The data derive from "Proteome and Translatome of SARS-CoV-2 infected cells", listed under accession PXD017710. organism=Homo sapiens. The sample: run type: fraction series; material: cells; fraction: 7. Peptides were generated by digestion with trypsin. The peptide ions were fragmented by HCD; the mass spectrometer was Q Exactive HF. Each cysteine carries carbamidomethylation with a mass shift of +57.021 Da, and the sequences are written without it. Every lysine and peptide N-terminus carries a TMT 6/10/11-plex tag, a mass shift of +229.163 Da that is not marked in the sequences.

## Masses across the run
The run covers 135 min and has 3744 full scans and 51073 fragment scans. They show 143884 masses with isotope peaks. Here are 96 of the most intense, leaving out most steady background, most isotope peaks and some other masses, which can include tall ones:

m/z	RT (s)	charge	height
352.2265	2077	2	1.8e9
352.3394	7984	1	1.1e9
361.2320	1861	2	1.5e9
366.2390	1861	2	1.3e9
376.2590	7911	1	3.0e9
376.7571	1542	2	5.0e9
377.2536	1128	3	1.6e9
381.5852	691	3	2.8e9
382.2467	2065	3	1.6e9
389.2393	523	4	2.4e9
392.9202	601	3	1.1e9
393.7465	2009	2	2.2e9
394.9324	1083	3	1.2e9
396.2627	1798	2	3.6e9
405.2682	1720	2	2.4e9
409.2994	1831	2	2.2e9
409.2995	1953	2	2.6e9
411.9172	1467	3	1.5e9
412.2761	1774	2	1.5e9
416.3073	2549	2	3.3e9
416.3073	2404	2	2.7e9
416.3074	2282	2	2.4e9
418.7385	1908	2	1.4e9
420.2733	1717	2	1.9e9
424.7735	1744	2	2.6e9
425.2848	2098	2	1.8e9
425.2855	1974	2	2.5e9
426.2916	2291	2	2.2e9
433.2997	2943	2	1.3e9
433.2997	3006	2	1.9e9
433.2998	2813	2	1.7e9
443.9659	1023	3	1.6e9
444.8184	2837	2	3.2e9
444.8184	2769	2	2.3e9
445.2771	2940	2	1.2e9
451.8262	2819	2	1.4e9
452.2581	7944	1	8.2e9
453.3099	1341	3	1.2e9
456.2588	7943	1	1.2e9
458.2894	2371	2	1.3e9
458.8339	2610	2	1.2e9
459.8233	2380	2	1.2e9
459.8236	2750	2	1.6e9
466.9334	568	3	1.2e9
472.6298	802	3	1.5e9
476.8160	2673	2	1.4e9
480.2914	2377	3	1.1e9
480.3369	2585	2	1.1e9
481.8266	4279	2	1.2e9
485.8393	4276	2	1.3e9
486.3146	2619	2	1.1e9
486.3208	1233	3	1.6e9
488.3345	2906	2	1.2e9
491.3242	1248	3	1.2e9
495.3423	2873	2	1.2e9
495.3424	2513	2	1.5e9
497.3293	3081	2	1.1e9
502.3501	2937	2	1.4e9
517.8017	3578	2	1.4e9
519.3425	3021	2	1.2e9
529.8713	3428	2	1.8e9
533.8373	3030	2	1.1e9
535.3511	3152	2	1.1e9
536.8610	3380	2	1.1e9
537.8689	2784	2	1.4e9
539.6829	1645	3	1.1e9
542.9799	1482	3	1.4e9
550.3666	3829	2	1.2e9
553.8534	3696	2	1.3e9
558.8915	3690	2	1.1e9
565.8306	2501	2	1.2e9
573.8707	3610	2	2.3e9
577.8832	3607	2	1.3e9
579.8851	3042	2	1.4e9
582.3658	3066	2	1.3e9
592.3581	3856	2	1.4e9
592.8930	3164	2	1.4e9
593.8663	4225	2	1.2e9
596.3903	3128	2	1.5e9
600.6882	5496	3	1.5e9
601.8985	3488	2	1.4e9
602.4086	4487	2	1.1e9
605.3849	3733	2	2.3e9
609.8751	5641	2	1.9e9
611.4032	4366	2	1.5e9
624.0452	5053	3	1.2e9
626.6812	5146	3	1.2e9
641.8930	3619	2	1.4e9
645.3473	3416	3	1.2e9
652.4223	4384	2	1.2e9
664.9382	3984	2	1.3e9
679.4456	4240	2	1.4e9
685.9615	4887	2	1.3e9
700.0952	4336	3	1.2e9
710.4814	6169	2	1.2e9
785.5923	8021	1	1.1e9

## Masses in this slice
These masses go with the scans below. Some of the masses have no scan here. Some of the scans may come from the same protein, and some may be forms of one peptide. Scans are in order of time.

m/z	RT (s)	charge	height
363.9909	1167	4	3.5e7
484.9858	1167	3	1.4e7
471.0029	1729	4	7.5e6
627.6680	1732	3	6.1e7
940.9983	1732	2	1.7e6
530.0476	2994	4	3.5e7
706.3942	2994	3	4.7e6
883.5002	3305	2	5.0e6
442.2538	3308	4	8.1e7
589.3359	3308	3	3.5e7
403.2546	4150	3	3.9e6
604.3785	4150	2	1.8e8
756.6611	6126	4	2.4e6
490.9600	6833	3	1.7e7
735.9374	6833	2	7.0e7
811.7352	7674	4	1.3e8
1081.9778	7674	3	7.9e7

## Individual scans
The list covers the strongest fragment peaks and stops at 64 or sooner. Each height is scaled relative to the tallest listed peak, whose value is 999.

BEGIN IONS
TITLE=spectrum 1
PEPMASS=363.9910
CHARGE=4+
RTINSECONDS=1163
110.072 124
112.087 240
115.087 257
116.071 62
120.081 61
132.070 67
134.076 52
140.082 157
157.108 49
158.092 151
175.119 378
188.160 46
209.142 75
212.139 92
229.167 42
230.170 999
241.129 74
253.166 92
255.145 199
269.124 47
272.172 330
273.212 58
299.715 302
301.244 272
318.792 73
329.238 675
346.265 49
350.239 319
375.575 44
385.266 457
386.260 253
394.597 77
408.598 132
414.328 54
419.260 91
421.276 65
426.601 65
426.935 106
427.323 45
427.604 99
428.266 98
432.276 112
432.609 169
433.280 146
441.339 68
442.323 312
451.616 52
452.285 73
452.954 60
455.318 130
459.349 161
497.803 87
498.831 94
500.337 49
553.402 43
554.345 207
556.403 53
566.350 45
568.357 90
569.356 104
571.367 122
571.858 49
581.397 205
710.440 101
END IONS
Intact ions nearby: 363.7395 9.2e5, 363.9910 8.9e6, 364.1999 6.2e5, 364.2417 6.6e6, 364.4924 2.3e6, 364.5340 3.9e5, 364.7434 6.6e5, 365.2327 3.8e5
Ions assigned:
y1	175.119
y2	272.172
y5^2+	428.266
y7^3+	375.575
b1	329.238
b2	442.323
b3^2+	299.715
b6^3+	394.597
y1-H2O	157.108
y1-NH3	158.092
y2-NH3	255.145
y5-H2O^2+	419.260
y6-NH3^2+	497.803
y7-NH3^2+	554.345
b3-NH3	581.397
b4-NH3	710.440
a1	301.244
a2	414.328
imm(R-NH3)	112.087
tag ion	230.170
What it could be: {"VIREPKPR": 0.98}
From: Fatty acid synthase (FASN, P49327)

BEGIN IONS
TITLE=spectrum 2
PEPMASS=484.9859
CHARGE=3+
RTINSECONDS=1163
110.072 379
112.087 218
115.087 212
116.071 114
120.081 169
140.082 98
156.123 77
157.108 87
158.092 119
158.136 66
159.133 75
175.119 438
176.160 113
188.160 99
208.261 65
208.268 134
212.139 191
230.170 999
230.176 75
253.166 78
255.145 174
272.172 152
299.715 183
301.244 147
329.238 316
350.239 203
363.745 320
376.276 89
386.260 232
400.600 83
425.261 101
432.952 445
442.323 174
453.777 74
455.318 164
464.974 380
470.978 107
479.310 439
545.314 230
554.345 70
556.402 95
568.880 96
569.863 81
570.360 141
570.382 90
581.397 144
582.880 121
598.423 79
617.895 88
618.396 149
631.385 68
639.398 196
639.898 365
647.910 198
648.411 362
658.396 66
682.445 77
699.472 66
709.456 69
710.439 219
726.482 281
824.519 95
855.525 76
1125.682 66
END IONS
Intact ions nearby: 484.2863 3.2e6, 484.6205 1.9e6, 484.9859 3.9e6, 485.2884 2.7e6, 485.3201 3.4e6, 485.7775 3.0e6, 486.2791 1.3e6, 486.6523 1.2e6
Same neutral mass as scan 1, at another charge and at about the same time. Shared peaks include scan 1's b1, b2, b3^2+, y1 and y2.
Ions assigned:
y1	175.119
y2	272.172
y4	726.482
y4^2+	363.745
y5	855.525
b1	329.238
b2	442.323
b3	598.423
b3^2+	299.715
b5	824.519
y1-H2O	157.108
y1-NH3	158.092
y2-NH3	255.145
y7-NH3^2+	554.345
b3-NH3	581.397
b4-H2O	709.456
b4-NH3	710.439
b6-NH3^2+	582.880
a1	301.244
prec-NH3^3+	479.310
imm(R-NH3)	112.087
tag ion	230.170
What it could be: {"VIREPKPR": 0.99}
From: Fatty acid synthase (FASN, P49327)

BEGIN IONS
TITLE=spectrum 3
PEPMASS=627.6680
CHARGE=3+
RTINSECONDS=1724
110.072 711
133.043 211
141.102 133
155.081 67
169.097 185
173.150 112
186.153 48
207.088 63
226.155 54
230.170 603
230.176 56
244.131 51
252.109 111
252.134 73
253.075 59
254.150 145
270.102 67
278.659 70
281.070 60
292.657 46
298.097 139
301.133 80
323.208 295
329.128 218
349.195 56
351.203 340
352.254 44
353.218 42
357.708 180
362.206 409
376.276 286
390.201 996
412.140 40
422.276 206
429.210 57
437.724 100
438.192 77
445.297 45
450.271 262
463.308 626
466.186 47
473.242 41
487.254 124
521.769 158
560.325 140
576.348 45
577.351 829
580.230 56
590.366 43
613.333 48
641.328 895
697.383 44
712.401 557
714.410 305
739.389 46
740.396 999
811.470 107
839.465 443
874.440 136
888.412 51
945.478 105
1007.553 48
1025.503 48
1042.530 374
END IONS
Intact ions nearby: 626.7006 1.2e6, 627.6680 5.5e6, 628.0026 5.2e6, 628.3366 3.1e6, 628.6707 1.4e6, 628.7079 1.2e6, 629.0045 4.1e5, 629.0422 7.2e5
Ions assigned:
y1	376.276
y2	463.308
y3	577.351
y4	714.410
y4^2+	357.708
y5	874.440
y5^2+	437.724
y6	945.478
y6^2+	473.242
y7	1042.530
y7^2+	521.769
b1	390.201
b2	487.254
b4	641.328
b5	740.396
b6	839.465
b8	1007.553
y2-H2O	445.297
y3-NH3	560.325
y4-NH3	697.383
y4-NH3^2+	349.195
y5-NH3^2+	429.210
y7-NH3	1025.503
a1	362.206
a4	613.333
a5	712.401
a6	811.470
internal-PA-CO	141.102
internal-PG	155.081
internal-PA	169.097
internal-HN	252.109
internal-PPG	252.134
internal-PGV	254.150
internal-CH-CO	270.102
internal-CH	298.097
internal-PAC	329.128
internal-PPGV	351.203
internal-PGVV	353.218
internal-CHN	412.140
internal-PPGVV	450.271
internal-PACH	466.186
internal-PACHN	580.230
imm(H)	110.072
imm(C(cam))	133.043
tag ion	230.170
What it could be: {"CPPGVVPACHNSK": 0.99}
From: Fatty acid synthase (FASN, P49327)

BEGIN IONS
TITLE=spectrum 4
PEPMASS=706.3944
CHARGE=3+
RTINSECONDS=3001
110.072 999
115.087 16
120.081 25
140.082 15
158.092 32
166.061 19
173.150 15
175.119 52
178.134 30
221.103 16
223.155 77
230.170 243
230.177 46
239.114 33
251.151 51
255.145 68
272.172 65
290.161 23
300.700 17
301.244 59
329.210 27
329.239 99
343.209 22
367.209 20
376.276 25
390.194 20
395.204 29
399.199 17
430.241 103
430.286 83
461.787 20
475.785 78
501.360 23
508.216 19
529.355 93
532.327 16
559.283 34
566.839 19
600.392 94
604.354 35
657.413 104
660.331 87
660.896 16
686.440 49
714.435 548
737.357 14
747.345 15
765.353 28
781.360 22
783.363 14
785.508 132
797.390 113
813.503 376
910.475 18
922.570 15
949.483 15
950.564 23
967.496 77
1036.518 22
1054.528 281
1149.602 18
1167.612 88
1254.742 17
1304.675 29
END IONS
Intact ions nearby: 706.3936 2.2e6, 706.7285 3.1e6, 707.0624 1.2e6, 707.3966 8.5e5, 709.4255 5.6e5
Ions assigned:
y1	175.119
y2	272.172
y3	343.209
y4	430.241
y5	559.283
y6	660.331
y7	797.390
y7^2+	399.199
y8	910.475
y9	967.496
y10	1054.528
y11	1167.612
y12	1304.675
b1	329.239
b2	430.286
b3	529.355
b4	600.392
b5	657.413
b6	714.435
b7	813.503
b8	950.564
b8^2+	475.785
b9^2+	532.327
b11^2+	604.354
b12^2+	660.896
y1-NH3	158.092
y2-NH3	255.145
y7-H2O^2+	390.194
y9-H2O	949.483
y10-H2O	1036.518
y11-H2O	1149.602
b10-H2O^2+	566.839
a1	301.244
a3	501.360
a6	686.440
a7	785.508
a8	922.570
internal-HT-H2O	221.103
internal-HI-CO	223.155
internal-HT	239.114
internal-HI	251.151
internal-HISG	395.204
imm(H)	110.072
tag ion	230.170
What it could be: {"VTVAGGVHISGLHTESAPR": 0.99}
From: Fatty acid synthase (FASN, P49327)

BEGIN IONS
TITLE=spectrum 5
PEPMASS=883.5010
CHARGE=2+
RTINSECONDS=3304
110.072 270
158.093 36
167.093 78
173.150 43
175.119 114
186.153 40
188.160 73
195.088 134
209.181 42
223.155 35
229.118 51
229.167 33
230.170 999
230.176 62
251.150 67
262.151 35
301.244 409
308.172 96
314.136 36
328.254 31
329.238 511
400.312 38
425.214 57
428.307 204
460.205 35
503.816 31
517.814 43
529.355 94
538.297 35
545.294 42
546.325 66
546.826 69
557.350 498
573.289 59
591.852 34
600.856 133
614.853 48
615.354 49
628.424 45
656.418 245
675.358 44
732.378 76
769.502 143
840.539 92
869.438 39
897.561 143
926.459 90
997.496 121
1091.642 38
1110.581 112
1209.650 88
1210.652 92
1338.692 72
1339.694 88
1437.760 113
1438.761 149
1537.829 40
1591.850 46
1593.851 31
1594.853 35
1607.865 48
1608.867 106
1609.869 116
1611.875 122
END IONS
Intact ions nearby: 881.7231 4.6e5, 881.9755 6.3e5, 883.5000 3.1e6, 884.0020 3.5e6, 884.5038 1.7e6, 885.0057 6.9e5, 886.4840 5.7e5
Ions assigned:
y1	175.119
y2	262.151
y3	425.214
y4	538.297
y5	675.358
y6	732.378
y7	869.438
y8	926.459
y9	997.496
y10	1110.581
y11	1209.650
y12	1338.692
y13	1437.760
b1	329.238
b2	428.307
b3	557.350
b4	656.418
b5	769.502
b6	840.539
b7	897.561
b8^2+	517.814
b9	1091.642
b9^2+	546.325
b10^2+	614.853
y1-NH3	158.093
a1	301.244
a2	400.312
a3	529.355
a4	628.424
internal-GH-CO	167.093
internal-GH	195.088
internal-HL-CO	223.155
internal-VE	229.118
internal-HL	251.150
internal-GHL	308.172
imm(H)	110.072
tag ion	230.170
b9^2+ iso1	546.826
b10^2+ iso1	615.354
y11 iso1	1210.652
y12 iso1	1339.694
y13 iso1	1438.761
What it could be: {"VVEVLAGHGHLYSR": 0.99}
From: Fatty acid synthase (FASN, P49327)

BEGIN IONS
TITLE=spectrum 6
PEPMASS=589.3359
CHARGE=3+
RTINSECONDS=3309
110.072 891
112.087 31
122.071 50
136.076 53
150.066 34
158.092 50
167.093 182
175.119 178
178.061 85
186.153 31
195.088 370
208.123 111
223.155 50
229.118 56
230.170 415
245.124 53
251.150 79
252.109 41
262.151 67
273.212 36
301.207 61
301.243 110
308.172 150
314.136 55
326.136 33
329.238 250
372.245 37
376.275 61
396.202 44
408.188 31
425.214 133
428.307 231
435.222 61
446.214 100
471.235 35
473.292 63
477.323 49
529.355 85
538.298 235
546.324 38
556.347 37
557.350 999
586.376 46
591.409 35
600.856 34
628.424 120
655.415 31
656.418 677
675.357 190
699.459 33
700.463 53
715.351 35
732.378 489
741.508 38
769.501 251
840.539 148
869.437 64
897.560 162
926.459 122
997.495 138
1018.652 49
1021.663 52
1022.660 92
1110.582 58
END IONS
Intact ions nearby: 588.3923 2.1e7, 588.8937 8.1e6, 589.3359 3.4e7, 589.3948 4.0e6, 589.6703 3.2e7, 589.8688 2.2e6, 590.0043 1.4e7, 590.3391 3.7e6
Same neutral mass as scan 5, at another charge and at about the same time. The peaks in common include that scan's y3, y4, y5, y6, y7, y8, y9 and y10.
Ions assigned:
y1	175.119
y2	262.151
y3	425.214
y4	538.298
y5	675.357
y6	732.378
y7	869.437
y7^2+	435.222
y8	926.459
y9	997.495
y10	1110.582
b1	329.238
b2	428.307
b3	557.350
b4	656.418
b5	769.501
b6	840.539
b7	897.560
b9^2+	546.324
y1-NH3	158.092
y2-NH3	245.124
y3-NH3	408.188
y6-NH3	715.351
a1	301.243
a3	529.355
a4	628.424
a5	741.508
internal-GH-CO	167.093
internal-GH	195.088
internal-HL-CO	223.155
internal-VE	229.118
internal-HL	251.150
internal-GHG	252.109
internal-GHL	308.172
internal-GHLY	471.235
imm(H)	110.072
imm(R-NH3)	112.087
imm(Y)	136.076
tag ion	230.170
What it could be: {"VVEVLAGHGHLYSR": 0.99}
From: Fatty acid synthase (FASN, P49327)

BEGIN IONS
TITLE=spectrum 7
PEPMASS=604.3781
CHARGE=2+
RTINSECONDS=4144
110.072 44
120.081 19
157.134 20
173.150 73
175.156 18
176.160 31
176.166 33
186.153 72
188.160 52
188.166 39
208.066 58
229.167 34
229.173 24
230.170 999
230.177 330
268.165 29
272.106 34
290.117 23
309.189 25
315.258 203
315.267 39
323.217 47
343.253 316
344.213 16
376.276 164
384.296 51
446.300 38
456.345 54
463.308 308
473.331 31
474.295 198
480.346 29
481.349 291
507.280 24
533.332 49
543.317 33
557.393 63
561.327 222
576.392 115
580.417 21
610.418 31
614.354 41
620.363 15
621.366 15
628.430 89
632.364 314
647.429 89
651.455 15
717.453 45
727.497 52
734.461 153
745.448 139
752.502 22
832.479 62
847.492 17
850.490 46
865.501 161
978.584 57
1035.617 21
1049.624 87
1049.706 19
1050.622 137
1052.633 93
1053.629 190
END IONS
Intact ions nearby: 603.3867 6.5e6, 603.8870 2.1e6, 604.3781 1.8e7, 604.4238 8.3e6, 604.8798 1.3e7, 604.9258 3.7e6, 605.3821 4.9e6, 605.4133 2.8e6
Ions assigned:
y1	376.276
y2	463.308
y3	576.392
y4	647.429
y5	734.461
y6	865.501
b1	343.253
b2	474.295
b3	561.327
b4	632.364
b5	745.448
b6	832.479
y6-H2O	847.492
b3-H2O	543.317
b4-H2O	614.354
a1	315.258
a2	446.300
a3	533.332
a5	717.453
internal-MSA-H2O	272.106
internal-MSA	290.117
tag ion	230.170
What it could be: {"LMSAISK": 0.99}
From: Fatty acid synthase (FASN, P49327)

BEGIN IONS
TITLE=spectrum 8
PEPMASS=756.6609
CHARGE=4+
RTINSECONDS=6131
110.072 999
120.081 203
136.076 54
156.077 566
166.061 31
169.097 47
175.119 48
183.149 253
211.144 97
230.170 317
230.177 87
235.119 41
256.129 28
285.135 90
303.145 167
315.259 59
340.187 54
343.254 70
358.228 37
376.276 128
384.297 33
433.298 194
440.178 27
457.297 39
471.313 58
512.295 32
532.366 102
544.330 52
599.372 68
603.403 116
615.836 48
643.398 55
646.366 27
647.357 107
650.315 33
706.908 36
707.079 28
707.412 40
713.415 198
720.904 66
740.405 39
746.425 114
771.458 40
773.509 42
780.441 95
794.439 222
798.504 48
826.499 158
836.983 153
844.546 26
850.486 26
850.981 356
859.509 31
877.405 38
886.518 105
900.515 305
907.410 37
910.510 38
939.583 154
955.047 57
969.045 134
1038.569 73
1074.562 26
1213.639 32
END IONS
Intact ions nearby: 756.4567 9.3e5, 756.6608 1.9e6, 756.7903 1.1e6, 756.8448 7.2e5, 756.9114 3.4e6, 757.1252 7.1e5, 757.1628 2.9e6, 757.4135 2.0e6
Ions assigned:
y1	156.077
y2	303.145
y8	877.405
b1	343.254
b2	457.297
b3	544.330
b4	643.398
b5	771.458
b8	1074.562
b9^2+	615.836
b11^2+	720.904
b12^2+	794.439
b13^2+	850.981
b14^2+	900.515
b15^2+	969.045
b15^3+	646.366
y2-H2O	285.135
b9-NH3	1213.639
a1	315.259
internal-PL-CO	183.149
internal-PL	211.144
internal-HP	235.119
internal-PIE	340.187
imm(H)	110.072
imm(F)	120.081
tag ion	230.170
What it could be: {"LNSVQSSERPLFLVHPIEGSTTVFH": 0.99}
From: Fatty acid synthase (FASN, P49327)

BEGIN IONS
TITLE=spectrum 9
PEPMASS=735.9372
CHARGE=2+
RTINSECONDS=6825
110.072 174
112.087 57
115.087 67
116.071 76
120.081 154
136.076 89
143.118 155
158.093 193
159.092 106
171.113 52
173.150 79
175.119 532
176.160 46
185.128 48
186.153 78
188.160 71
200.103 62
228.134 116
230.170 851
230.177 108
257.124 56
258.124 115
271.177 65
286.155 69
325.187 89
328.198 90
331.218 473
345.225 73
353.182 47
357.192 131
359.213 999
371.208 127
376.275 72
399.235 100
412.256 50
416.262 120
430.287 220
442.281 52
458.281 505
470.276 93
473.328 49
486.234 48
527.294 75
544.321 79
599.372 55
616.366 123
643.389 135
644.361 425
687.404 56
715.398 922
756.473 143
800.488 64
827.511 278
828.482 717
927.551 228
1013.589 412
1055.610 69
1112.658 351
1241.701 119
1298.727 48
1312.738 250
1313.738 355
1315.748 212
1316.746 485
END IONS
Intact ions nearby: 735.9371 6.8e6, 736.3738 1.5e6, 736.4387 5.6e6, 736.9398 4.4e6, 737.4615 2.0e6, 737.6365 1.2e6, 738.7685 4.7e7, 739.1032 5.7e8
Ions assigned:
y1	175.119
y3	345.225
y4	416.262
y5	544.321
y6	643.389
y7	756.473
y8	827.511
y9	1013.589
y10	1112.658
b1	359.213
b2	458.281
b3	644.361
b4	715.398
b5	828.482
b6	927.551
b7	1055.610
y1-NH3	158.093
y2-NH3	271.177
y3-NH3	328.198
y4-NH3	399.235
y5-NH3	527.294
a1	331.218
a2	430.287
a3	616.366
a4	687.404
a5	800.488
internal-GI-CO	143.118
internal-GI	171.113
internal-AL	185.128
internal-QA	200.103
internal-VQ	228.134
internal-QAG	257.124
internal-WA	258.124
internal-VW	286.155
internal-VWA	357.192
internal-WAL	371.208
internal-ALVQ	412.256
internal-VWAL	470.276
imm(R-NH3)	112.087
imm(W)	159.092
tag ion	230.170
What it could be: {"EVWALVQAGIR": 0.99}
From: Fatty acid synthase (FASN, P49327)

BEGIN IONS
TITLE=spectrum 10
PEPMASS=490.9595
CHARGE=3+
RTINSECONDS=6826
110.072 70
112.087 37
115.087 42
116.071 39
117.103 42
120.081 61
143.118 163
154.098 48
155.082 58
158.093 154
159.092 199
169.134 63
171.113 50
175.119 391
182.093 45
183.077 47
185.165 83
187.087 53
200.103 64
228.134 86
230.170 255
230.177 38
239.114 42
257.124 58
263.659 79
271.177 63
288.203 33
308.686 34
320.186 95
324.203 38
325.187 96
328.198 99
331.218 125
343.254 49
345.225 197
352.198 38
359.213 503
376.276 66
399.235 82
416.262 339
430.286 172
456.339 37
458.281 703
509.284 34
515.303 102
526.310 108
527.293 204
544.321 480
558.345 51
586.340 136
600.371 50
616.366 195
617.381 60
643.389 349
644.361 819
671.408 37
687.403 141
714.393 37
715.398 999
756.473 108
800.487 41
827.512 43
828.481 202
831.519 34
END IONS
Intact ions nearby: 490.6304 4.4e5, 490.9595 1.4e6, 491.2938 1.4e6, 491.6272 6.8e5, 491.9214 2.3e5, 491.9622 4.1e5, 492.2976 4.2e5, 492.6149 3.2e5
Same neutral mass as scan 9, in a different charge state and at about the same time. Recurring here: scan 9's b5, y1, y3, y4, y5, y6, y7 and y8.
Ions assigned:
y1	175.119
y2	288.203
y3	345.225
y4	416.262
y5	544.321
y6	643.389
y7	756.473
y8	827.512
b1	359.213
b2	458.281
b3	644.361
b4	715.398
b5	828.481
y1-NH3	158.093
y2-NH3	271.177
y3-NH3	328.198
y4-NH3	399.235
y5-NH3	527.293
a1	331.218
a2	430.286
a3	616.366
a4	687.403
a5	800.487
internal-GI-CO	143.118
internal-GI	171.113
internal-QA	200.103
internal-VQ	228.134
internal-QAG	257.124
imm(R-NH3)	112.087
imm(W)	159.092
tag ion	230.170
What it could be: {"EVWALVQAGIR": 0.99}
From: Fatty acid synthase (FASN, P49327)

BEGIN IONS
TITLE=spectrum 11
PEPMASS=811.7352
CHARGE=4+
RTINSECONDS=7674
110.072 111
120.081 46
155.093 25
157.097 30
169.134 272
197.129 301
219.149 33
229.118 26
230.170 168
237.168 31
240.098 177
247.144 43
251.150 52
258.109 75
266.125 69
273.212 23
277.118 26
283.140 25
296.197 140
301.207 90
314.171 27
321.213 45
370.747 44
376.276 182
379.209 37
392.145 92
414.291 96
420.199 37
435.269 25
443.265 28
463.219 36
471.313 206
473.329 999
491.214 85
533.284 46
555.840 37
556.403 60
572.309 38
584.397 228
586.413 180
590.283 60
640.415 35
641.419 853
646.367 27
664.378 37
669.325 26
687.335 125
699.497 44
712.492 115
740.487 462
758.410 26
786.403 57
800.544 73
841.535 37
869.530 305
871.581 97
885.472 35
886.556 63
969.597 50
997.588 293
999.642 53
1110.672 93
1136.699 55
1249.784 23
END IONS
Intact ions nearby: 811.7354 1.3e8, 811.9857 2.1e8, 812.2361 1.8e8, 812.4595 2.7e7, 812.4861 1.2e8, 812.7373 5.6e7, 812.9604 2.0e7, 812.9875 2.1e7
Ions assigned:
y1	376.276
y2	473.329
y2^2+	237.168
y3	586.413
y4	699.497
y5	800.544
y6	871.581
y7	999.642
y8	1136.699
y9	1249.784
b1	301.207
b2	414.291
b3	471.313
b4	584.397
b5	641.419
b6	740.487
b7	869.530
b8	997.588
b9	1110.672
a1	273.212
a4	556.403
a6	712.492
a7	841.535
a8	969.597
internal-GV	157.097
internal-PV-CO	169.134
internal-PV	197.129
internal-VF-CO	219.149
internal-VE	229.118
internal-EQ-H2O	240.098
internal-VF	247.144
internal-LH	251.150
internal-EQ	258.109
internal-HQ	266.125
internal-FE	277.118
internal-PVV	296.197
internal-DVV	314.171
internal-LHQ	379.209
internal-FED	392.145
internal-PVVF	443.265
internal-VFED	491.214
internal-PVVFE	572.309
internal-PVVFED	687.335
imm(H)	110.072
imm(F)	120.081
tag ion	230.170
What it could be: {"ALGLGVEQLPVVFEDVVLHQATILPK": 0.99}
From: Fatty acid synthase (FASN, P49327)

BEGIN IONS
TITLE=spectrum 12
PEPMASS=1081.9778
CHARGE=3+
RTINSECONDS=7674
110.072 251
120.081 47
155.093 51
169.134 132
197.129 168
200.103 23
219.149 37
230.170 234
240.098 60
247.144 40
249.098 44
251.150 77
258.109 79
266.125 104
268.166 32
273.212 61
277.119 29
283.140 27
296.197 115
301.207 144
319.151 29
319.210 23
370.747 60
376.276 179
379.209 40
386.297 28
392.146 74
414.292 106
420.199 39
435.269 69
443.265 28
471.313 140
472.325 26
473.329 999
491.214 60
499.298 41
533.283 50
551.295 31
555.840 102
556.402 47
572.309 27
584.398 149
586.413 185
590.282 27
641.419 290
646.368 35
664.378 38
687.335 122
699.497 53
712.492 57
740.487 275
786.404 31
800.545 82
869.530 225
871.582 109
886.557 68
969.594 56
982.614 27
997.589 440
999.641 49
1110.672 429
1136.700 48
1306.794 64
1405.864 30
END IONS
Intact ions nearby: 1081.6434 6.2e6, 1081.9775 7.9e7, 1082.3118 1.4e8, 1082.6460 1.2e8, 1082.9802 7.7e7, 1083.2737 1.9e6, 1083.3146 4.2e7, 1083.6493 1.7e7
Same neutral mass as scan 11, in a different charge state and at about the same time. Recurring here: that scan's y1, y2, y3, y4, y5, y6, y7 and y8.
Ions assigned:
y1	376.276
y2	473.329
y3	586.413
y4	699.497
y5	800.545
y6	871.582
y7	999.641
y8	1136.700
b1	301.207
b2	414.292
b3	471.313
b4	584.398
b5	641.419
b6	740.487
b7	869.530
b8	997.589
b9	1110.672
b11	1306.794
b12	1405.864
y7-NH3	982.614
a1	273.212
a2	386.297
a4	556.402
a6	712.492
a8	969.594
internal-PV-CO	169.134
internal-PV	197.129
internal-QA	200.103
internal-VF-CO	219.149
internal-EQ-H2O	240.098
internal-VF	247.144
internal-LH	251.150
internal-EQ	258.109
internal-HQ	266.125
internal-FE	277.119
internal-PVV	296.197
internal-LHQ	379.209
internal-FED	392.146
internal-PVVF	443.265
internal-VFED	491.214
internal-PVVFE	572.309
internal-PVVFED	687.335
imm(H)	110.072
imm(F)	120.081
tag ion	230.170
What it could be: {"ALGLGVEQLPVVFEDVVLHQATILPK": 0.99}
From: Fatty acid synthase (FASN, P49327)

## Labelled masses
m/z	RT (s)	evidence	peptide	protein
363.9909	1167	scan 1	VIREPKPR	FASN
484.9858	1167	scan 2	VIREPKPR	FASN
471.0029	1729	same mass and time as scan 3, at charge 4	CPPGVVPACHNSK	FASN
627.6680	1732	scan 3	CPPGVVPACHNSK	FASN
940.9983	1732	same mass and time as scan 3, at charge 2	CPPGVVPACHNSK	FASN
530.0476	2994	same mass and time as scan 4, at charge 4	VTVAGGVHISGLHTESAPR	FASN
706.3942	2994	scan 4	VTVAGGVHISGLHTESAPR	FASN
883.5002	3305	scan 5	VVEVLAGHGHLYSR	FASN
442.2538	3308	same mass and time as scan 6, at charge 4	VVEVLAGHGHLYSR	FASN
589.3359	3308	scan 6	VVEVLAGHGHLYSR	FASN
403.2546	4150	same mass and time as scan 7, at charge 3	LMSAISK	FASN
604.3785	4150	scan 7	LMSAISK	FASN
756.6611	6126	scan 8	LNSVQSSERPLFLVHPIEGSTTVFH	FASN
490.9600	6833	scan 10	EVWALVQAGIR	FASN
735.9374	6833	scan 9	EVWALVQAGIR	FASN
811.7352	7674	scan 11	ALGLGVEQLPVVFEDVVLHQATILPK	FASN
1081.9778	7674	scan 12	ALGLGVEQLPVVFEDVVLHQATILPK	FASN

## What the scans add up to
- Scans 1, 2, 3, 4, 5, 6, 7, 8, 9, 10, 11 and 12: 8 peptides of Fatty acid synthase (FASN, P49327). These scans cover residues 634-646, 701-708, 902-927, 1086-1104, 1242-1255, 1809-1819, 1872-1878 and 2234-2258 of its 2511 residues.